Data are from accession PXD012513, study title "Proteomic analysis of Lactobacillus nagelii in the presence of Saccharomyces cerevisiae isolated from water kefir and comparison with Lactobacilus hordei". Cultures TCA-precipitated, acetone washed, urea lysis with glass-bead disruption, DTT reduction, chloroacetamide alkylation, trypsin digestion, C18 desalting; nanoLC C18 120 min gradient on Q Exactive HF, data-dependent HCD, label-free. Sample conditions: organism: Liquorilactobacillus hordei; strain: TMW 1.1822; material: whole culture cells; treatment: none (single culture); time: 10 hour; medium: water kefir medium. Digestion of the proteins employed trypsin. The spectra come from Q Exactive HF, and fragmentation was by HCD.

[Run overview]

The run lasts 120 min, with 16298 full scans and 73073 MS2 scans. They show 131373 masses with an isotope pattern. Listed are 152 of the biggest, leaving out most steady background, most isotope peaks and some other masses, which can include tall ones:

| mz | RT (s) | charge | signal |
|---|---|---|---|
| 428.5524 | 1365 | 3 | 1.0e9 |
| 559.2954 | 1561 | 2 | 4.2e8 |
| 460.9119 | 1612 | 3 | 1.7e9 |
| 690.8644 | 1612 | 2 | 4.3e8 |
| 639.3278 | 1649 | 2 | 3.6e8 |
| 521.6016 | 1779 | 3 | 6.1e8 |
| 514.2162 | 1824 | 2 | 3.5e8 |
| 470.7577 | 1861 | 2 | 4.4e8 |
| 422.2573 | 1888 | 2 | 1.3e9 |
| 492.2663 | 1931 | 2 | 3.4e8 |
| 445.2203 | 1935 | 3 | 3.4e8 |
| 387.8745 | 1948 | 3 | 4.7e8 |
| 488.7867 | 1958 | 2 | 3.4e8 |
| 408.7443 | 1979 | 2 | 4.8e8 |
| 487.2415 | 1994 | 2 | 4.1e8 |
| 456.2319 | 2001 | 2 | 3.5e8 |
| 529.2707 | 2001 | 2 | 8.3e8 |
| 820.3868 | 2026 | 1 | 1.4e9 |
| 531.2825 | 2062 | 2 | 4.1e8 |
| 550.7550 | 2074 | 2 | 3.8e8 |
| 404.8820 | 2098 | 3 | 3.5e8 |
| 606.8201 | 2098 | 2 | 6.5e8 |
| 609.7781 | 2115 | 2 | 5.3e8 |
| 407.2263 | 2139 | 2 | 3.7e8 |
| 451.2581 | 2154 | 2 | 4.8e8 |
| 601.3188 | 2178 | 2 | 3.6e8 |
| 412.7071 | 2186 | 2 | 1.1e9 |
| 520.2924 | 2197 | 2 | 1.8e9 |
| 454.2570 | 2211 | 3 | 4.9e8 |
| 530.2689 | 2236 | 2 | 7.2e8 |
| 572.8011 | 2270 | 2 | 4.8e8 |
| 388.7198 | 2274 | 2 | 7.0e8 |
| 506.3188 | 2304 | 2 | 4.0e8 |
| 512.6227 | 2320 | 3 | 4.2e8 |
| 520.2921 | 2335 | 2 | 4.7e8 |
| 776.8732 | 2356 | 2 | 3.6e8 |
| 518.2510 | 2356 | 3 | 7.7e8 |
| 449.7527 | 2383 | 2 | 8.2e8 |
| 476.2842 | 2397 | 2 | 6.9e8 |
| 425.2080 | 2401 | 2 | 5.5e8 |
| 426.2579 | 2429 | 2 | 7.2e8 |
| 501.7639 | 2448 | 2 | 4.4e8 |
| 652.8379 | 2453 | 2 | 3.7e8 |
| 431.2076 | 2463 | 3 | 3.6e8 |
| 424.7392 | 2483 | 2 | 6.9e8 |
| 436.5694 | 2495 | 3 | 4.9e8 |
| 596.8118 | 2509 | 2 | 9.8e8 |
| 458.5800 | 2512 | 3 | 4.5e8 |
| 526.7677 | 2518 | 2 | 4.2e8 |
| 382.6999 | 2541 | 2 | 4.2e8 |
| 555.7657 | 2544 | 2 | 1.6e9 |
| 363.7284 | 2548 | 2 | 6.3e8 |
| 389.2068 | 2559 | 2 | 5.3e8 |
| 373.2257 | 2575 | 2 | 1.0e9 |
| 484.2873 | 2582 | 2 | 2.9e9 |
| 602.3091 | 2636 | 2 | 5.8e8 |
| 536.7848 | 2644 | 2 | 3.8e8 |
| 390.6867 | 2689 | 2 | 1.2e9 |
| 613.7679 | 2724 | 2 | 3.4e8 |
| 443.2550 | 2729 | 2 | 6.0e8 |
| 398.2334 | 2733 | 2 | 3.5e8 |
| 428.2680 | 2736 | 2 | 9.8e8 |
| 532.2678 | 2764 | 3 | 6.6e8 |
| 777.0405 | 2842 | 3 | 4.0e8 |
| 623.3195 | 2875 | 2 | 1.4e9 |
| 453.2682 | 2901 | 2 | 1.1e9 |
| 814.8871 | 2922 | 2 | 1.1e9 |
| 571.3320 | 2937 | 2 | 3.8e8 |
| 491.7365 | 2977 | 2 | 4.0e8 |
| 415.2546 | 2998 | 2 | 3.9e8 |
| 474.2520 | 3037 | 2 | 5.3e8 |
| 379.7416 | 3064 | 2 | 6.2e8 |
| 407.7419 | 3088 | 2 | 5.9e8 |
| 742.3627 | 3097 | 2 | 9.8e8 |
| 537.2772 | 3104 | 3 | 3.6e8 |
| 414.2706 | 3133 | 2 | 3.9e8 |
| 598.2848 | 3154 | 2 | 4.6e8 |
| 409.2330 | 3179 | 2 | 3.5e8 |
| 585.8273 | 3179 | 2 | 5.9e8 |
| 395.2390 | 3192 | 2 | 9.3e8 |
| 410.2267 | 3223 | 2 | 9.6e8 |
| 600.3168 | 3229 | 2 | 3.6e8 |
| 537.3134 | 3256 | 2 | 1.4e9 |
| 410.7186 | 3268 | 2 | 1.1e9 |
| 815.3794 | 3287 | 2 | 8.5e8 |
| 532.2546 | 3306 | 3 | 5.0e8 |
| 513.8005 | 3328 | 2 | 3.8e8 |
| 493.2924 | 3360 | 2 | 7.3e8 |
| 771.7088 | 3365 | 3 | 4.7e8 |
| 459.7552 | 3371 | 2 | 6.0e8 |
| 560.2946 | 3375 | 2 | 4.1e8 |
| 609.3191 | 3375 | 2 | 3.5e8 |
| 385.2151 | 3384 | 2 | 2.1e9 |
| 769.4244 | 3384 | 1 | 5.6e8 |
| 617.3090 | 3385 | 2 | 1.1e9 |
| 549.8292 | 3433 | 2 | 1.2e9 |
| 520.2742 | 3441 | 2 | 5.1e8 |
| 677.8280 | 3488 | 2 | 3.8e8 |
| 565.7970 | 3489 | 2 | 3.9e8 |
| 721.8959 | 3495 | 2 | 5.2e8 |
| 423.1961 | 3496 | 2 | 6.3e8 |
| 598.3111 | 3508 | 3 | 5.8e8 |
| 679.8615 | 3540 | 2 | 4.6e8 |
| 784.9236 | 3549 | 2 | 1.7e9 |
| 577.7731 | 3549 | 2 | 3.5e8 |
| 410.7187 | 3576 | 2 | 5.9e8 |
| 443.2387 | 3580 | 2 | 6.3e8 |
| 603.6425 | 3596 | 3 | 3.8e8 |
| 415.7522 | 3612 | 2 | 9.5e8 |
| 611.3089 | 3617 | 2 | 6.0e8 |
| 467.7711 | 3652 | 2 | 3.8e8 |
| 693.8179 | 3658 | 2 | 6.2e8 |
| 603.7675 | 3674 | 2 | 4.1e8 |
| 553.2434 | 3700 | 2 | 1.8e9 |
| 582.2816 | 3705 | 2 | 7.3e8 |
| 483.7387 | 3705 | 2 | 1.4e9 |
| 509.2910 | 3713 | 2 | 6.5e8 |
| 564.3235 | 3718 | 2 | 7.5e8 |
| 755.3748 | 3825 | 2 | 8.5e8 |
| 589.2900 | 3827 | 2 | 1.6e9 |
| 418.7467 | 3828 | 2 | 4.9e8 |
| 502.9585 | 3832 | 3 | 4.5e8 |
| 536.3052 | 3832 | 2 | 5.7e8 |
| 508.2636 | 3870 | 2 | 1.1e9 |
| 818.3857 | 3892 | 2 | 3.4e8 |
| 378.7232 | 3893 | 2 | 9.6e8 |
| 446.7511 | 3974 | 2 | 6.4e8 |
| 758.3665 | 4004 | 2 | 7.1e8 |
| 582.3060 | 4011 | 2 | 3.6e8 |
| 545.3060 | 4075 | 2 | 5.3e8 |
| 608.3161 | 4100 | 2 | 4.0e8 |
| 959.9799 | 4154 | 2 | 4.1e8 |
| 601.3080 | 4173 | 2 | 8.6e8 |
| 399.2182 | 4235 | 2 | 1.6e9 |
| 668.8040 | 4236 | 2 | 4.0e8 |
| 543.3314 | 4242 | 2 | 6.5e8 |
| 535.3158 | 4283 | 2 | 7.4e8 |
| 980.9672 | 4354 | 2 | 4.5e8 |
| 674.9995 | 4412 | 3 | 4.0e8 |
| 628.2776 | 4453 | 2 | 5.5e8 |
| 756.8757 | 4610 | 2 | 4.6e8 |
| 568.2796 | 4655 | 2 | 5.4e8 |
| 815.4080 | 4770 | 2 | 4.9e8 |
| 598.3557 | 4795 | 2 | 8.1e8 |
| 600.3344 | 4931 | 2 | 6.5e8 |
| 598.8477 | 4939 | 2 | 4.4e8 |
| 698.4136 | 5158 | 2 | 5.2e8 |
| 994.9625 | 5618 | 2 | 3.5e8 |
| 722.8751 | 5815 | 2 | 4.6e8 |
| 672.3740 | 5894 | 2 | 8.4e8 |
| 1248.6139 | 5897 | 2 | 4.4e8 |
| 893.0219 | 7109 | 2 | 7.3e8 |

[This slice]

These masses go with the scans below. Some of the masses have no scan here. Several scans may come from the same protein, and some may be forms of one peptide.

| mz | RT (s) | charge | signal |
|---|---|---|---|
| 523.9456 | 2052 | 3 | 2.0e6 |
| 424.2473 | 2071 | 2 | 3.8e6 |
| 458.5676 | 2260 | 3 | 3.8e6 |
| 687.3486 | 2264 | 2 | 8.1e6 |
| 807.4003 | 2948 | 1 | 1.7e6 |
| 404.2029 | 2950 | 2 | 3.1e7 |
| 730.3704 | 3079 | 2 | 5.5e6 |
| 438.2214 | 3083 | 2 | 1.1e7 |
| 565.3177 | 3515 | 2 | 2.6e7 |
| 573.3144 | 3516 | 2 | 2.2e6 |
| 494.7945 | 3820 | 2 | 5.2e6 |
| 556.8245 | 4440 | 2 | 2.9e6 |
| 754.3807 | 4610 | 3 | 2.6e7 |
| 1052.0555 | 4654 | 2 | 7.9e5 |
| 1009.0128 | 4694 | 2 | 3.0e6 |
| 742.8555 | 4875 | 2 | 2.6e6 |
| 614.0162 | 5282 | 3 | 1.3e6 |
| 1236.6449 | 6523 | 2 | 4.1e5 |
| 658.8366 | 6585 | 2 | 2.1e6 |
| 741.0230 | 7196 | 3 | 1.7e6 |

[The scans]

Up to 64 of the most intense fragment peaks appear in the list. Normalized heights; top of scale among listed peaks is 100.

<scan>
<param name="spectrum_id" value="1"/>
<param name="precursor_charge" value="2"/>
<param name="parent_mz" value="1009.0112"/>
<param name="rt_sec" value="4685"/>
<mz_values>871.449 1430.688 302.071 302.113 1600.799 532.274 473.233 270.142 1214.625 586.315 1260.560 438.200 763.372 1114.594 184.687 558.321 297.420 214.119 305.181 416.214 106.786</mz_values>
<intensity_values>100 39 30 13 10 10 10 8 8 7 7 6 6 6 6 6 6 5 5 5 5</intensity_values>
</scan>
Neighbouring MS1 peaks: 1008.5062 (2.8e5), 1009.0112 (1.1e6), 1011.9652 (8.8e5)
What it could be:
1) SSLQGISETEIPLEQEQK picked at isotope +1, probability 90%
Protein: histidine kinase (BSQ49_11680, A0A3Q8CL09, Liquorilactobacillus hordei)
Fragment assignments: 871.449 -> y(7), 1430.688 -> y(12), 1600.799 -> y(14), 532.274 -> y(4), 473.233 -> b(5), 270.142 -> b(3)-H2O, 1214.625 -> y(10), 586.315 -> b(6), 558.321 -> a(6), 416.214 -> b(4)

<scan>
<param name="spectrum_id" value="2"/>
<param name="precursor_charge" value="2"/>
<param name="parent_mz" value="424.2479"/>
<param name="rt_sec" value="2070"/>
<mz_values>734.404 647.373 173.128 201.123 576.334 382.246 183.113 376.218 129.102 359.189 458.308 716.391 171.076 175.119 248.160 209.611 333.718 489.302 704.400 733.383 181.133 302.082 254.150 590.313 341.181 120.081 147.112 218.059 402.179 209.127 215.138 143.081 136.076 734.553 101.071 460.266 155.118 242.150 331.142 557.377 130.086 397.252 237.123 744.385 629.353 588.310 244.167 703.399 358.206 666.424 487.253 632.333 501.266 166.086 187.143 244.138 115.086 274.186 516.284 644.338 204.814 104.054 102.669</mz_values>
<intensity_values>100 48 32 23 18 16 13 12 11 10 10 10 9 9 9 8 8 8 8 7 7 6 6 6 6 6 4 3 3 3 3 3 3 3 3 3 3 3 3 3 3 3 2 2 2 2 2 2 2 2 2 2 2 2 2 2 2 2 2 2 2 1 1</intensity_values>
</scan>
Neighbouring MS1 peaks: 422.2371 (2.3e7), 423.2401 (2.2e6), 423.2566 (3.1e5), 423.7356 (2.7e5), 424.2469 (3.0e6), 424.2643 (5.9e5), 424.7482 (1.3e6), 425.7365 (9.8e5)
What it could be:
1) ISASLQTK, probability 99%
Protein: histidine kinase (BSQ49_11680, A0A3Q8CL09, Liquorilactobacillus hordei)
Fragment assignments: 734.404 -> y(7), 647.373 -> y(6), 173.128 -> a(2), 201.123 -> b(2), 576.334 -> y(5), 183.113 -> b(2)-H2O, 376.218 -> y(3), 129.102 -> y(1)-H2O, 359.189 -> b(4), 716.391 -> y(7)-H2O, 248.160 -> y(2), 489.302 -> y(4), 254.150 -> b(3)-H2O, 341.181 -> b(4)-H2O, 147.112 -> y(1), 101.071 -> imm. Q, 242.150 -> internal-LQ, 130.086 -> y(1)-NH3, 244.167 -> a(3), 358.206 -> y(3)-H2O

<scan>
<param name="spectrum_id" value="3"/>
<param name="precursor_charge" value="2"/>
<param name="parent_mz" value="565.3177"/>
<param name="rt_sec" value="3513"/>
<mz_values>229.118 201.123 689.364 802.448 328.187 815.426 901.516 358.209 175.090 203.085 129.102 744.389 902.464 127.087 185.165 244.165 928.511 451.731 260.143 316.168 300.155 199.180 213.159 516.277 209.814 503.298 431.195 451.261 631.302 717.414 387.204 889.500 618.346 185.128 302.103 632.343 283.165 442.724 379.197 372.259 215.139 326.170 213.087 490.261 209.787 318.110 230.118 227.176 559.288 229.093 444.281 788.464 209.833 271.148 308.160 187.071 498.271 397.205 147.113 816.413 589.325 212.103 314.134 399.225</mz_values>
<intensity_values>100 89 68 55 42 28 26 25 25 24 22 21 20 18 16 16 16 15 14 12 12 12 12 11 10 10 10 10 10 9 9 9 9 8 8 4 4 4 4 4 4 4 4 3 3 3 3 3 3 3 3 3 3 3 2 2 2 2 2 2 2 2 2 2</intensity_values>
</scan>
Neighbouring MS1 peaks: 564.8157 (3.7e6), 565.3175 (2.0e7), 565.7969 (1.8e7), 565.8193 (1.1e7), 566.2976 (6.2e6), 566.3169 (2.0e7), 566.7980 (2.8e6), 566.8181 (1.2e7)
What it could be:
1) DIVLGEMKPK, probability 99%
Protein: DNA-binding protein (BSQ49_06695, A0A3S6QQE9, Liquorilactobacillus hordei)
Fragment assignments: 229.118 -> b(2), 201.123 -> a(2), 689.364 -> y(6), 802.448 -> y(7), 328.187 -> b(3), 901.516 -> y(8), 129.102 -> y(1)-H2O, 185.165 -> internal-IV-CO, 244.165 -> y(2), 260.143 -> internal-MK, 300.155 -> internal-LGE, 213.159 -> internal-IV, 503.298 -> y(4), 431.195 -> internal-LGEM, 451.261 -> y(8)++, 632.343 -> y(5), 372.259 -> y(3), 318.110 -> internal-GEM, 308.160 -> y(5)-NH3++, 187.071 -> internal-GE, 147.113 -> y(1), 399.225 -> internal-VLGE
Probably co-isolated: AMIALDGTPNK, charge 2, m/z 565.80; its peaks: 203.085 -> b(2), 316.168 -> b(3), 358.209 -> y(3), 387.204 -> b(4), 516.277 -> y(5), 631.302 -> y(6), 744.389 -> y(7), 815.426 -> y(8), 928.511 -> y(9)

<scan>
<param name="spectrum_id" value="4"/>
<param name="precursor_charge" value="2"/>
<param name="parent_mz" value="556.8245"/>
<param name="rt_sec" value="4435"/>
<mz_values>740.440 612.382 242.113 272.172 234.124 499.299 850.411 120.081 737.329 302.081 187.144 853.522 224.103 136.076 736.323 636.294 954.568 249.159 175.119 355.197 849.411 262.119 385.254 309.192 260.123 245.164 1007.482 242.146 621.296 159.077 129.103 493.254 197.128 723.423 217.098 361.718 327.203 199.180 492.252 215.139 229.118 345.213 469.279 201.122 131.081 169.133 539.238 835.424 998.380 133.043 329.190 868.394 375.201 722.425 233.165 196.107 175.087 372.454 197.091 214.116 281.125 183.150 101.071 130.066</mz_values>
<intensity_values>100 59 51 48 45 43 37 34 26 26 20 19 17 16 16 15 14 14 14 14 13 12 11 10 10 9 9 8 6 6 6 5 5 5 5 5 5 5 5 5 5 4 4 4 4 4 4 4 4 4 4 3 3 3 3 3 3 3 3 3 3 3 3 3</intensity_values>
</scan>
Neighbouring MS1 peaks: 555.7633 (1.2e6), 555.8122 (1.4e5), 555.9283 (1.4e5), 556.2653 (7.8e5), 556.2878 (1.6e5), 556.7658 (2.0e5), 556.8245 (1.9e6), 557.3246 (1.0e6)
What it could be:
1) GTTIQINIPR, probability 99%
Protein: histidine kinase (BSQ49_11680, A0A3Q8CL09, Liquorilactobacillus hordei)
Fragment assignments: 740.440 -> y(6), 612.382 -> y(5), 242.113 -> b(3)-H2O, 272.172 -> y(2), 499.299 -> y(4), 187.144 -> internal-TI-CO, 853.522 -> y(7), 954.568 -> y(8), 175.119 -> y(1), 355.197 -> b(4)-H2O, 385.254 -> y(3), 260.123 -> b(3), 159.077 -> b(2), 197.128 -> internal-TI-H2O, 723.423 -> y(6)-NH3, 215.139 -> internal-TI, 469.279 -> y(8)-NH3++, 131.081 -> a(2), 101.071 -> imm. Q
Probably co-isolated: NFLDEYGPR, charge 2, m/z 555.76; its peaks: 262.119 -> b(2), 375.201 -> b(3), 492.252 -> y(4), 621.296 -> y(5), 736.323 -> y(6), 849.411 -> y(7)

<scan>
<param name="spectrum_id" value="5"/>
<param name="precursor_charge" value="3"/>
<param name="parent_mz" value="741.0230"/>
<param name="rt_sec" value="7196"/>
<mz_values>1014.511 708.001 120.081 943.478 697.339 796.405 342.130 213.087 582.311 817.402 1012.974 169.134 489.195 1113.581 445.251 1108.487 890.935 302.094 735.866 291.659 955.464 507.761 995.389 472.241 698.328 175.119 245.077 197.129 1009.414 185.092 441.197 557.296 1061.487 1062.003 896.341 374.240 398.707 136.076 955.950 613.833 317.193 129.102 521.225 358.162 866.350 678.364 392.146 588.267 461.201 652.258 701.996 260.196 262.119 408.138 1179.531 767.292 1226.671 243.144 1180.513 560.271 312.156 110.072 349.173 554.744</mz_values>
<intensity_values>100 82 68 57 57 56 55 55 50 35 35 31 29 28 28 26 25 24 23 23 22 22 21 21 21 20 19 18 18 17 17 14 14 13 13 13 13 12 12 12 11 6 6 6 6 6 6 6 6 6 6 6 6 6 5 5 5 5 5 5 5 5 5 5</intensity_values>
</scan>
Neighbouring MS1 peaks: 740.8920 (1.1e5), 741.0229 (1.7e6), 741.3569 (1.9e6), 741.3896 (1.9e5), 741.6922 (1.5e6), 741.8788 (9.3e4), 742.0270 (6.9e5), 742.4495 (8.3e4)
What it could be:
1) VPDEFYDELVAFVDHQAAR, probability 99%
Protein: DNA-binding protein (BSQ49_06695, A0A3S6QQE9, Liquorilactobacillus hordei)
Fragment assignments: 1014.511 -> y(9), 708.001 -> y(18)+++, 120.081 -> imm. F, 943.478 -> y(8), 697.339 -> y(6), 796.405 -> y(7), 342.130 -> internal-PDE, 213.087 -> internal-PD, 582.311 -> y(5), 817.402 -> y(14)++, 1012.974 -> y(17)++, 169.134 -> a(2), 489.195 -> internal-PDEF, 1113.581 -> y(10), 445.251 -> y(4), 1108.487 -> b(9), 890.935 -> y(15)++, 735.866 -> y(13)++, 291.659 -> y(5)++, 955.464 -> y(16)++, 507.761 -> y(9)++, 995.389 -> b(8), 472.241 -> y(8)++, 175.119 -> y(1), 245.077 -> internal-DE, 197.129 -> b(2), 185.092 -> internal-PD-CO, 441.197 -> b(4), 557.296 -> y(10)++, 1061.487 -> y(18)++, 398.707 -> y(7)++, 136.076 -> imm. Y, 613.833 -> y(11)++, 317.193 -> y(3), 521.225 -> internal-YDEL, 358.162 -> internal-DEL, 866.350 -> b(7), 678.364 -> y(12)++, 392.146 -> internal-DEF, 588.267 -> b(5), 652.258 -> internal-PDEFY, 408.138 -> internal-YDE, 767.292 -> internal-PDEFYD, 1226.671 -> y(11), 560.271 -> a(5), 312.156 -> b(3), 110.072 -> imm. H, 349.173 -> y(6)++

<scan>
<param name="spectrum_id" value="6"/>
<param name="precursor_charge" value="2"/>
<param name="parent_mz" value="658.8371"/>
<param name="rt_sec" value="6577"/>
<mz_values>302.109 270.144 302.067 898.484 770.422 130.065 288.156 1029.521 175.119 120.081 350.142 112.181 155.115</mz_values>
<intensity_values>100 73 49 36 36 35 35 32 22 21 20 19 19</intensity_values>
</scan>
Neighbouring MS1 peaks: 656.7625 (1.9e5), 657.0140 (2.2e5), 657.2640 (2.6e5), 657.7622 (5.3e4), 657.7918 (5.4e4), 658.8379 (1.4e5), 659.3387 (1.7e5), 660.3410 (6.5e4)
What it could be:
1) SSLMQLSTFFR, probability 90%
Protein: histidine kinase (BSQ49_11680, A0A3Q8CL09, Liquorilactobacillus hordei)
Fragment assignments: 270.144 -> b(3)-H2O, 898.484 -> y(7), 770.422 -> y(6), 288.156 -> b(3), 1029.521 -> y(8), 175.119 -> y(1), 120.081 -> imm. F

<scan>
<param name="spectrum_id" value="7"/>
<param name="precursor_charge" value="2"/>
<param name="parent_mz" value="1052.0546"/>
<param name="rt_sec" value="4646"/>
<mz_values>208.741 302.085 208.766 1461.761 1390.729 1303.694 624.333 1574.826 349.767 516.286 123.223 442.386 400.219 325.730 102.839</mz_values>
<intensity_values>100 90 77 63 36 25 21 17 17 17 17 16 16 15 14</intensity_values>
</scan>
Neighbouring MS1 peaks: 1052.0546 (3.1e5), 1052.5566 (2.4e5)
What it could be:
1) LGQETIASSTGTGTALVNLNR, probability 90%
Protein: histidine kinase (BSQ49_11680, A0A3Q8CL09, Liquorilactobacillus hordei)
Fragment assignments: 1461.761 -> y(15), 1390.729 -> y(14), 1303.694 -> y(13), 624.333 -> b(6)-H2O, 1574.826 -> y(16), 516.286 -> y(4)

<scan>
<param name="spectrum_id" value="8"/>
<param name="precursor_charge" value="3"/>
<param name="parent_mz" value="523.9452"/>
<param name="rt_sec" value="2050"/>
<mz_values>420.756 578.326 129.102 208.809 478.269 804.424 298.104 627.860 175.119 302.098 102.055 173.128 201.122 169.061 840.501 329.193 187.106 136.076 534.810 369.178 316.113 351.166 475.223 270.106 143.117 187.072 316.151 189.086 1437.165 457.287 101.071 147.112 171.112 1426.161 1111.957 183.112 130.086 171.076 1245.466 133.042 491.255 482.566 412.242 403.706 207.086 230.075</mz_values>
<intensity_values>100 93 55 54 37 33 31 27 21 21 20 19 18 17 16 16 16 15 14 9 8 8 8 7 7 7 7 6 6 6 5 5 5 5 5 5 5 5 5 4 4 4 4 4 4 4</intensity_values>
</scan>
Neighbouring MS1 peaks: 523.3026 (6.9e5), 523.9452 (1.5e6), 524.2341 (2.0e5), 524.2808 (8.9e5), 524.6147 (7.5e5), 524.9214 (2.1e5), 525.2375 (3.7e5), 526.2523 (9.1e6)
What it could be:
1) EGEVSIDPTGKKPGR, probability 99%
Protein: DNA-binding protein (BSQ49_06695, A0A3S6QQE9, Liquorilactobacillus hordei)
Fragment assignments: 420.756 -> y(8)++, 578.326 -> y(11)++, 478.269 -> y(9)++, 298.104 -> b(3)-H2O, 627.860 -> y(12)++, 175.119 -> y(1), 102.055 -> a(1), 173.128 -> internal-SI-CO, 201.122 -> internal-SI, 169.061 -> b(2)-H2O, 840.501 -> y(8), 329.193 -> y(3), 187.106 -> internal-VS, 534.810 -> y(10)++, 316.113 -> b(3), 187.072 -> b(2), 316.151 -> internal-EVS, 457.287 -> y(4), 183.112 -> internal-SI-H2O, 412.242 -> y(8)-NH3++

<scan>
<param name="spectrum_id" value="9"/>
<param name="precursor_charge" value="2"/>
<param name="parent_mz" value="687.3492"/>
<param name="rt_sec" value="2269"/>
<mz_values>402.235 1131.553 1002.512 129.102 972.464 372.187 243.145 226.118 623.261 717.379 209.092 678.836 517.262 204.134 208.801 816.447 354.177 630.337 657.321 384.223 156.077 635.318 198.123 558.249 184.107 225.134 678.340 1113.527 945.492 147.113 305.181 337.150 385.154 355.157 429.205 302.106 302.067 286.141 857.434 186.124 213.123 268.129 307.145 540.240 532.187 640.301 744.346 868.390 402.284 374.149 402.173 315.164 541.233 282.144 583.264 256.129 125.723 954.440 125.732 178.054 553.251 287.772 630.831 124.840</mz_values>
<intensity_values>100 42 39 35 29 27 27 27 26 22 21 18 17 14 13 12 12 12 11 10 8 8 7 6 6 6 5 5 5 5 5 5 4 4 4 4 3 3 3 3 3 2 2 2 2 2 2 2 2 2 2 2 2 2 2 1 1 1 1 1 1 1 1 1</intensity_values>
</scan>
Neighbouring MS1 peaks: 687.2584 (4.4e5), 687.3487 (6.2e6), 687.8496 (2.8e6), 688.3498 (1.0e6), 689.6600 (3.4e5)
What it could be:
1) NKEGEVSIDPTGK, probability 99%
Protein: DNA-binding protein (BSQ49_06695, A0A3S6QQE9, Liquorilactobacillus hordei)
Fragment assignments: 402.235 -> y(4), 1131.553 -> y(11), 1002.512 -> y(10), 129.102 -> y(1)-H2O, 972.464 -> b(9), 372.187 -> b(3), 243.145 -> b(2), 226.118 -> b(2)-NH3, 717.379 -> y(7), 678.836 -> prec-NH3++, 517.262 -> y(5), 204.134 -> y(2), 816.447 -> y(8), 354.177 -> b(3)-H2O, 657.321 -> b(6), 384.223 -> y(4)-H2O, 558.249 -> b(5), 225.134 -> b(2)-H2O, 678.340 -> prec-H2O++, 945.492 -> y(9), 147.113 -> y(1), 305.181 -> y(3), 355.157 -> b(3)-NH3, 429.205 -> b(4), 286.141 -> internal-GEV, 857.434 -> b(8), 186.124 -> y(2)-H2O, 268.129 -> internal-GEV-H2O, 540.240 -> b(5)-H2O, 744.346 -> b(7), 315.164 -> internal-KEG, 256.129 -> internal-PTG

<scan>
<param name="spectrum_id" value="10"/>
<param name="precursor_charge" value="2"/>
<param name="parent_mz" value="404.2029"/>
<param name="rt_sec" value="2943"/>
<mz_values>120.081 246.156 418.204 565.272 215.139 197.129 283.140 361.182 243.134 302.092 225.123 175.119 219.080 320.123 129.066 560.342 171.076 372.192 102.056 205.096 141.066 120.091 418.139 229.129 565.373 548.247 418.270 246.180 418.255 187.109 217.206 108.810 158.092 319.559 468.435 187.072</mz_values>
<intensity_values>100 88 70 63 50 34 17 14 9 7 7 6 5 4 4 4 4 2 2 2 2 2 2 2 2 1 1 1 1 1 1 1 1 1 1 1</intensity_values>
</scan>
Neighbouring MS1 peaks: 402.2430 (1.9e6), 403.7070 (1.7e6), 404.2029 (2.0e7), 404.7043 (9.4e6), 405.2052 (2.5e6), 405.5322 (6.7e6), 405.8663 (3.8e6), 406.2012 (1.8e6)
What it could be:
1) ELFGDAR, probability 99%
Protein: DNA-binding protein (BSQ49_06695, A0A3S6QQE9, Liquorilactobacillus hordei)
Fragment assignments: 120.081 -> imm. F, 246.156 -> y(2), 418.204 -> y(4), 565.272 -> y(5), 215.139 -> a(2), 283.140 -> y(5)++, 361.182 -> y(3), 243.134 -> b(2), 225.123 -> b(2)-H2O, 175.119 -> y(1), 320.123 -> internal-FGD, 372.192 -> b(3)-H2O, 102.056 -> a(1), 205.096 -> internal-FG, 229.129 -> y(2)-NH3, 548.247 -> y(5)-NH3, 158.092 -> y(1)-NH3, 187.072 -> internal-DA

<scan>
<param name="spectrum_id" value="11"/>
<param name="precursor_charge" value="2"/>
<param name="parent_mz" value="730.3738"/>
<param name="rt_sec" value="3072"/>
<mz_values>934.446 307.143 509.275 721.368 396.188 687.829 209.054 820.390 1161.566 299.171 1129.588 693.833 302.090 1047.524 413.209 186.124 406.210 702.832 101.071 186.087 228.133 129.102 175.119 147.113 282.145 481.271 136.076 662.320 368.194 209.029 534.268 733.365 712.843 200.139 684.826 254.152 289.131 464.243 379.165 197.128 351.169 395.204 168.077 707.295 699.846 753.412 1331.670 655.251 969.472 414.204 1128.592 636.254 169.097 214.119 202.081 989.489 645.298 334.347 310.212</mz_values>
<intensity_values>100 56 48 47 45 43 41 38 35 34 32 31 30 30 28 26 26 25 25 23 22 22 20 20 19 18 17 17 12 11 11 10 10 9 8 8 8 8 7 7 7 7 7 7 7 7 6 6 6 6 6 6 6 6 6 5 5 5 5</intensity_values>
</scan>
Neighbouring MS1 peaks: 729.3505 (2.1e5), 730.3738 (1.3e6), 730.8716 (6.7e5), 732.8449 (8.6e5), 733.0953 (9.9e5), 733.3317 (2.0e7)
What it could be:
1) QGLNINSAQQVC(cam)K, probability 90%
Protein: histidine kinase (BSQ49_11680, A0A3Q8CL09, Liquorilactobacillus hordei)
Fragment assignments: 934.446 -> y(8), 307.143 -> y(2), 509.275 -> b(5)-NH3, 721.368 -> prec-H2O++, 396.188 -> b(4)-NH3, 820.390 -> y(7), 1161.566 -> y(10), 299.171 -> b(3), 1047.524 -> y(9), 413.209 -> b(4), 406.210 -> y(3), 101.071 -> a(1), 186.087 -> b(2), 228.133 -> internal-LN, 129.102 -> y(1)-H2O, 147.113 -> y(1), 282.145 -> b(3)-NH3, 662.320 -> y(5), 534.268 -> y(4), 733.365 -> y(6), 200.139 -> internal-LN-CO, 289.131 -> y(2)-H2O, 395.204 -> b(4)-H2O, 168.077 -> b(2)-H2O, 1331.670 -> y(12), 202.081 -> internal-NS, 645.298 -> y(5)-NH3

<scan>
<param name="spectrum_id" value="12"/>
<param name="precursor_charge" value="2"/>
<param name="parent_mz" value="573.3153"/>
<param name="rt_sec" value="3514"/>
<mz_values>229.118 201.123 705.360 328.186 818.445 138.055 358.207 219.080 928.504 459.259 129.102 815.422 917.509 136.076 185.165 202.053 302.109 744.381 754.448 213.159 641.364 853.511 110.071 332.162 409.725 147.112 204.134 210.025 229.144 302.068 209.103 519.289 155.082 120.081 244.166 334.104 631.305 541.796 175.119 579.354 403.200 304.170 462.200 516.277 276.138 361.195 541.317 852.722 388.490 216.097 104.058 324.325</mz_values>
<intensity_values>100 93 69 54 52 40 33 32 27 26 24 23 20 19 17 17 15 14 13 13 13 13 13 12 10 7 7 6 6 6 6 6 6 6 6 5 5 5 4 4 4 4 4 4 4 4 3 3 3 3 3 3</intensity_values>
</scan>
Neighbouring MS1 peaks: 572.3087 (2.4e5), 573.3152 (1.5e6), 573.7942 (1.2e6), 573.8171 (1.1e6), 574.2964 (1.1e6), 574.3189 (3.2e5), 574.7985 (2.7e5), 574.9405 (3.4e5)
Compared with scan 3, this peptide measures about 16.00 Da heavier. Shared peaks include scan 3's b(2), b(3), y(1) and y(2). Shifted by that mass, divided by the ion's charge: that scan's y(4) to 519.289, y(6) to 705.360, y(7) to 818.445, y(8) to 917.509, y(8)++ to 459.259.
What it could be:
1) DIVLGEM(ox)KPK, probability 99%
Protein: DNA-binding protein (BSQ49_06695, A0A3S6QQE9, Liquorilactobacillus hordei)
Fragment assignments: 229.118 -> b(2), 201.123 -> a(2), 705.360 -> y(6), 328.186 -> b(3), 818.445 -> y(7), 459.259 -> y(8)++, 129.102 -> y(1)-H2O, 917.509 -> y(8), 185.165 -> internal-IV-CO, 754.448 -> y(7)-CH4SO, 213.159 -> internal-IV, 641.364 -> y(6)-CH4SO, 853.511 -> y(8)-CH4SO, 409.725 -> y(7)++, 147.112 -> y(1), 519.289 -> y(4), 244.166 -> y(2), 334.104 -> internal-GEM(ox), 631.305 -> y(5)-NH3, 462.200 -> internal-GEM(ox)K, 276.138 -> internal-M(ox)K, 541.317 -> prec-CH4SO++
Probably co-isolated: AM(ox)IALDGTPNK, charge 2, m/z 573.79; its peaks: 219.080 -> b(2), 332.162 -> b(3), 358.207 -> y(3), 403.200 -> b(4), 516.277 -> y(5), 815.422 -> y(8), 928.504 -> y(9)

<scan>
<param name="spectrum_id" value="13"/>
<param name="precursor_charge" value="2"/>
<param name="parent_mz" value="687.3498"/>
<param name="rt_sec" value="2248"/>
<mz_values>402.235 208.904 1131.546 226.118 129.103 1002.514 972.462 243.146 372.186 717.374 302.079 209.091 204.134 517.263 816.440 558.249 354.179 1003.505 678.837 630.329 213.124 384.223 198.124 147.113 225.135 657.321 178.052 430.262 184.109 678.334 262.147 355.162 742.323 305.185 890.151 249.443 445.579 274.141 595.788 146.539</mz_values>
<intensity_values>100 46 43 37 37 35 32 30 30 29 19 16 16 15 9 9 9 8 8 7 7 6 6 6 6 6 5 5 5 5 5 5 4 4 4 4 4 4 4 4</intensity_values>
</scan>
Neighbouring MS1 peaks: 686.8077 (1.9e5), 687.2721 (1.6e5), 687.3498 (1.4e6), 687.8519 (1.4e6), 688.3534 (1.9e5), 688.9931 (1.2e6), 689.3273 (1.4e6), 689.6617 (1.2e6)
Same precursor as scan 9 and at about the same time. The peaks in common include scan 9's y(2), y(3), y(4), y(5), y(7), y(8), y(10) and y(11).
What it could be:
1) NKEGEVSIDPTGK, probability 99%
Protein: DNA-binding protein (BSQ49_06695, A0A3S6QQE9, Liquorilactobacillus hordei)
Fragment assignments: 402.235 -> y(4), 1131.546 -> y(11), 226.118 -> b(2)-NH3, 129.103 -> y(1)-H2O, 1002.514 -> y(10), 972.462 -> b(9), 243.146 -> b(2), 372.186 -> b(3), 717.374 -> y(7), 204.134 -> y(2), 517.263 -> y(5), 816.440 -> y(8), 558.249 -> b(5), 354.179 -> b(3)-H2O, 678.837 -> prec-NH3++, 630.329 -> y(12)++, 384.223 -> y(4)-H2O, 147.113 -> y(1), 225.135 -> b(2)-H2O, 657.321 -> b(6), 678.334 -> prec-H2O++, 355.162 -> b(3)-NH3, 305.185 -> y(3)

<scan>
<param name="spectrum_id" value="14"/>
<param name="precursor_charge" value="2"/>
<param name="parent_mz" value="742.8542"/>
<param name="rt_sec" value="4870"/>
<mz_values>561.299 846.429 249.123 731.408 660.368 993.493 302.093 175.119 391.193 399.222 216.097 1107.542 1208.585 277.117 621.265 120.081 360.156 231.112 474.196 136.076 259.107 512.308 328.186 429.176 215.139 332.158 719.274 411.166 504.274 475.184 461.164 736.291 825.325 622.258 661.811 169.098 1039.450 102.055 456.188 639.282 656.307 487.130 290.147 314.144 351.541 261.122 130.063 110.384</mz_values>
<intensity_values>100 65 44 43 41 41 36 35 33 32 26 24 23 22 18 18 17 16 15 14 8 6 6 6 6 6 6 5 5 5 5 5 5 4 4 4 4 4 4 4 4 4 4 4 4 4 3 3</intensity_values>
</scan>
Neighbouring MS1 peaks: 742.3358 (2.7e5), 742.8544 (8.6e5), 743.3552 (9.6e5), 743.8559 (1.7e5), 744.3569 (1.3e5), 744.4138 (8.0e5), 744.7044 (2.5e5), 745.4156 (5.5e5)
What it could be:
1) EFTNFDAVGITDR, probability 99%
Protein: histidine kinase (BSQ49_11680, A0A3Q8CL09, Liquorilactobacillus hordei)
Fragment assignments: 561.299 -> y(5), 846.429 -> y(8), 249.123 -> a(2), 731.408 -> y(7), 660.368 -> y(6), 993.493 -> y(9), 175.119 -> y(1), 391.193 -> y(3), 216.097 -> internal-TN, 1107.542 -> y(10), 1208.585 -> y(11), 277.117 -> b(2), 621.265 -> b(5)-H2O, 120.081 -> imm. F, 360.156 -> b(3)-H2O, 474.196 -> b(4)-H2O, 259.107 -> b(2)-H2O, 215.139 -> internal-IT, 504.274 -> y(4), 475.184 -> b(4)-NH3, 736.291 -> b(6)-H2O, 825.325 -> b(7), 622.258 -> b(5)-NH3, 102.055 -> a(1), 639.282 -> b(5), 290.147 -> y(2)

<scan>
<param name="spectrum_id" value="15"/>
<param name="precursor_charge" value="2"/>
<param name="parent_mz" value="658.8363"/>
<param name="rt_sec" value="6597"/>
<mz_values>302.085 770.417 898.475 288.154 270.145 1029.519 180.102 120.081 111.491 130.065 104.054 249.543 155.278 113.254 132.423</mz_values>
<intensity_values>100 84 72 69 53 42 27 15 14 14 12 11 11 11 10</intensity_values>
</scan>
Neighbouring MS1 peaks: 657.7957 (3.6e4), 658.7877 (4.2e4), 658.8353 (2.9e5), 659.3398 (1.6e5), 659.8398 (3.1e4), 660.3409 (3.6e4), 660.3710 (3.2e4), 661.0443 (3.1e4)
The same precursor as scan 6 and at about the same time. The peaks in common include scan 6's b(3), y(6), y(7) and y(8).
What it could be:
1) SSLMQLSTFFR, probability 90%
Protein: histidine kinase (BSQ49_11680, A0A3Q8CL09, Liquorilactobacillus hordei)
Fragment assignments: 770.417 -> y(6), 898.475 -> y(7), 288.154 -> b(3), 270.145 -> b(3)-H2O, 1029.519 -> y(8), 120.081 -> imm. F, 104.054 -> imm. M

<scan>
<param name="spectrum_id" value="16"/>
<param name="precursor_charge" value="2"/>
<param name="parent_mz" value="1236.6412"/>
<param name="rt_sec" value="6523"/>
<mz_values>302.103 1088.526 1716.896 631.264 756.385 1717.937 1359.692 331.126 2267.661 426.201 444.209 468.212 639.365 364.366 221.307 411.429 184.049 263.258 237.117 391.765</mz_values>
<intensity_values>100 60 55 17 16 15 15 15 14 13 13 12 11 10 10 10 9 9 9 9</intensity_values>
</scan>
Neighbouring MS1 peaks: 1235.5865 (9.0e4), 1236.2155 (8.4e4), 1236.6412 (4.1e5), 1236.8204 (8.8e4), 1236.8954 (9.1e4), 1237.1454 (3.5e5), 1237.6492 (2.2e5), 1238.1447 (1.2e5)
What it could be:
1) DNTLIQAPFLTGLPQSDSIANTR, probability 60%
Protein: histidine kinase (BSQ49_11680, A0A3Q8CL09, Liquorilactobacillus hordei), if the peptide is right
Fragment assignments: 1088.526 -> y(10), 1716.896 -> y(16), 756.385 -> b(7), 1359.692 -> y(13), 331.126 -> b(3), 426.201 -> b(4)-H2O, 444.209 -> b(4)

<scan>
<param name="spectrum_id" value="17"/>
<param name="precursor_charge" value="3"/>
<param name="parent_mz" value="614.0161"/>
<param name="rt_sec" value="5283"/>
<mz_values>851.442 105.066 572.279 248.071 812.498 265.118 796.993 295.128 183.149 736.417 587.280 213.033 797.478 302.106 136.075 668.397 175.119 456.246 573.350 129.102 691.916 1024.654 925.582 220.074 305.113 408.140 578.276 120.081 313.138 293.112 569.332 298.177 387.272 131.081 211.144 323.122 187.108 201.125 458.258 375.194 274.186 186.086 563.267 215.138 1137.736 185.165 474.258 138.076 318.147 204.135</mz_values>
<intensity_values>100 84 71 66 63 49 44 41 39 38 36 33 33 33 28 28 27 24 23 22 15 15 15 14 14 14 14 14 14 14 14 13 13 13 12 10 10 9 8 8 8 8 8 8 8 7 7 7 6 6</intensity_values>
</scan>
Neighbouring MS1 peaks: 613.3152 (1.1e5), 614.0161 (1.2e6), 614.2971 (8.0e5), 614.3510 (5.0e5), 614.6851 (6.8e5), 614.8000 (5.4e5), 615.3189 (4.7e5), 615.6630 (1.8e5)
What it could be:
1) SC(cam)PLSSAIVLPLKVNNK, probability 99%
Protein: histidine kinase (BSQ49_11680, A0A3Q8CL09, Liquorilactobacillus hordei)
Fragment assignments: 248.071 -> b(2), 812.498 -> y(7), 796.993 -> y(15)++, 456.246 -> internal-PLSSA, 129.102 -> y(1)-H2O, 691.916 -> y(13)++, 1024.654 -> y(9), 925.582 -> y(8), 220.074 -> a(2), 569.332 -> internal-PLSSAI, 298.177 -> internal-PLS, 131.081 -> y(2)++, 375.194 -> y(3), 1137.736 -> y(10), 474.258 -> y(4)

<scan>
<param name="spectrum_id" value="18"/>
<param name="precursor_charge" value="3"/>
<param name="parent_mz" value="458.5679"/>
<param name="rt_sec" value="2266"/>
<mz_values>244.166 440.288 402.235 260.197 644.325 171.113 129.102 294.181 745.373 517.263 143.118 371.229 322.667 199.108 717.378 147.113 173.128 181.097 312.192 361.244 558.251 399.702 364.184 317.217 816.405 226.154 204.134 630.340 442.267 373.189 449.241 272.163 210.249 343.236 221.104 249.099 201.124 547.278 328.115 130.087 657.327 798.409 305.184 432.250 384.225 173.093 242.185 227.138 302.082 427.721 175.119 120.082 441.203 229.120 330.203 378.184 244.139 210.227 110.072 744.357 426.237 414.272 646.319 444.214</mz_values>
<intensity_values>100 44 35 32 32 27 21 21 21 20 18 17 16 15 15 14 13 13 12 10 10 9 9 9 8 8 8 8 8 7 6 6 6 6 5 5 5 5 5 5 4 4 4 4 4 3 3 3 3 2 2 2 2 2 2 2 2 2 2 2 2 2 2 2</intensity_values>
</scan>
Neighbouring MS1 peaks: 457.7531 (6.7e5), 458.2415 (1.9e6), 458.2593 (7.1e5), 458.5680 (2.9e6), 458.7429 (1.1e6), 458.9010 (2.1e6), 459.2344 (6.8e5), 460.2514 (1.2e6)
Same neutral mass as scan 9, at another charge and at about the same time. Shared peaks include that scan's b(6), b(7), y(1), y(2), y(3), y(4), y(5) and y(7).
What it could be:
1) NKEGEVSIDPTGK, probability 99%
Protein: DNA-binding protein (BSQ49_06695, A0A3S6QQE9, Liquorilactobacillus hordei)
Fragment assignments: 402.235 -> y(4), 129.102 -> y(1)-H2O, 517.263 -> y(5), 717.378 -> y(7), 147.113 -> y(1), 558.251 -> b(5), 204.134 -> y(2), 630.340 -> y(6), 130.087 -> y(1)-NH3, 657.327 -> b(6), 305.184 -> y(3), 384.225 -> y(4)-H2O, 744.357 -> b(7)
Probably co-isolated: VATPDDLGK, charge 2, m/z 458.24; its peaks: 171.113 -> b(2), 272.163 -> b(3), 317.217 -> y(3), 644.325 -> y(6), 745.373 -> y(7), 816.405 -> y(8)

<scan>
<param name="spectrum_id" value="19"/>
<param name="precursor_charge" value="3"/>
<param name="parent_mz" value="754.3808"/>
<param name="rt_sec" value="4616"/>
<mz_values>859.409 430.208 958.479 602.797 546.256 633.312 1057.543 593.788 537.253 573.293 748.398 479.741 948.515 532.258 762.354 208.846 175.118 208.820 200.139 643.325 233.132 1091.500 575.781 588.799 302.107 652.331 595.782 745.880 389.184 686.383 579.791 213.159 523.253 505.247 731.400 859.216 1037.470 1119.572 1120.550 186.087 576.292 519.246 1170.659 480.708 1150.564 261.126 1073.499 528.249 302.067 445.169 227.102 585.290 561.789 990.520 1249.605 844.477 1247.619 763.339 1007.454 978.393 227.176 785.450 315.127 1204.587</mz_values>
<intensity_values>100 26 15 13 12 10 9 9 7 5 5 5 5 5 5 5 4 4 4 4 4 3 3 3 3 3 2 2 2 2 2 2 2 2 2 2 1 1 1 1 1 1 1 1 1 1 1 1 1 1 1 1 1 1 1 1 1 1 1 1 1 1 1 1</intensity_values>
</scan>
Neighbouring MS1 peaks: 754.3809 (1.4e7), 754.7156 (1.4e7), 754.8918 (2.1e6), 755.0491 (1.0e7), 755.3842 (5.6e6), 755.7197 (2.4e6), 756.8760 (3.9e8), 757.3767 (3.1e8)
What it could be: not identified

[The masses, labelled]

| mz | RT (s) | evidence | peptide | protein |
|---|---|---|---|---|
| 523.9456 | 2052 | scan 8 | EGEVSIDPTGKKPGR | DNA-binding protein (A0A3S6QQE9) |
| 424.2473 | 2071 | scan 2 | ISASLQTK | histidine kinase (A0A3Q8CL09) |
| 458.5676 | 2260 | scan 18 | NKEGEVSIDPTGK | DNA-binding protein (A0A3S6QQE9) |
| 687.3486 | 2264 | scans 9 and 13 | NKEGEVSIDPTGK | DNA-binding protein (A0A3S6QQE9) |
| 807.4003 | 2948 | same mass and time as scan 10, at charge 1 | ELFGDAR | DNA-binding protein (A0A3S6QQE9) |
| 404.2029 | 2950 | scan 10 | ELFGDAR | DNA-binding protein (A0A3S6QQE9) |
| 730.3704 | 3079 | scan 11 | QGLNINSAQQVC(cam)K | histidine kinase (A0A3Q8CL09) |
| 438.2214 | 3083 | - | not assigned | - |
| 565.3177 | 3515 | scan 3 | DIVLGEMKPK | DNA-binding protein (A0A3S6QQE9) |
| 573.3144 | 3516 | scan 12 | DIVLGEM(ox)KPK | DNA-binding protein (A0A3S6QQE9) |
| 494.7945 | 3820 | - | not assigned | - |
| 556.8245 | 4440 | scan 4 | GTTIQINIPR | histidine kinase (A0A3Q8CL09) |
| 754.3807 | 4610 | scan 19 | not assigned | - |
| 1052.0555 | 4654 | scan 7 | LGQETIASSTGTGTALVNLNR | histidine kinase (A0A3Q8CL09) |
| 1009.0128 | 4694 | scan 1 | SSLQGISETEIPLEQEQK picked at isotope +1 | histidine kinase (A0A3Q8CL09) |
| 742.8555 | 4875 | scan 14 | EFTNFDAVGITDR | histidine kinase (A0A3Q8CL09) |
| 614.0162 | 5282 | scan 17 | SC(cam)PLSSAIVLPLKVNNK | histidine kinase (A0A3Q8CL09) |
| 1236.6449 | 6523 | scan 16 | DNTLIQAPFLTGLPQSDSIANTR (uncertain) | histidine kinase (A0A3Q8CL09), if the peptide is right |
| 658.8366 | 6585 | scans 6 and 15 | SSLMQLSTFFR | histidine kinase (A0A3Q8CL09) |
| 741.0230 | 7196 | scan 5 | VPDEFYDELVAFVDHQAAR | DNA-binding protein (A0A3S6QQE9) |

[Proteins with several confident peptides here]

- Scans 1, 2, 4, 6, 7, 11, 14, 15 and 17: 8 peptides of histidine kinase (BSQ49_11680, A0A3Q8CL09, Liquorilactobacillus hordei). These scans cover residues 231-243, 247-259, 308-324, 407-435, 458-465, 522-542 and 562-571 of its 574 residues. Scan 16 may belong here too.
- Scans 3, 5, 8, 9, 10, 12, 13 and 18: 5 peptides of DNA-binding protein (BSQ49_06695, A0A3S6QQE9, Liquorilactobacillus hordei). These scans cover residues 12-21, 30-46, 74-92 and 94-100 of its 100 residues.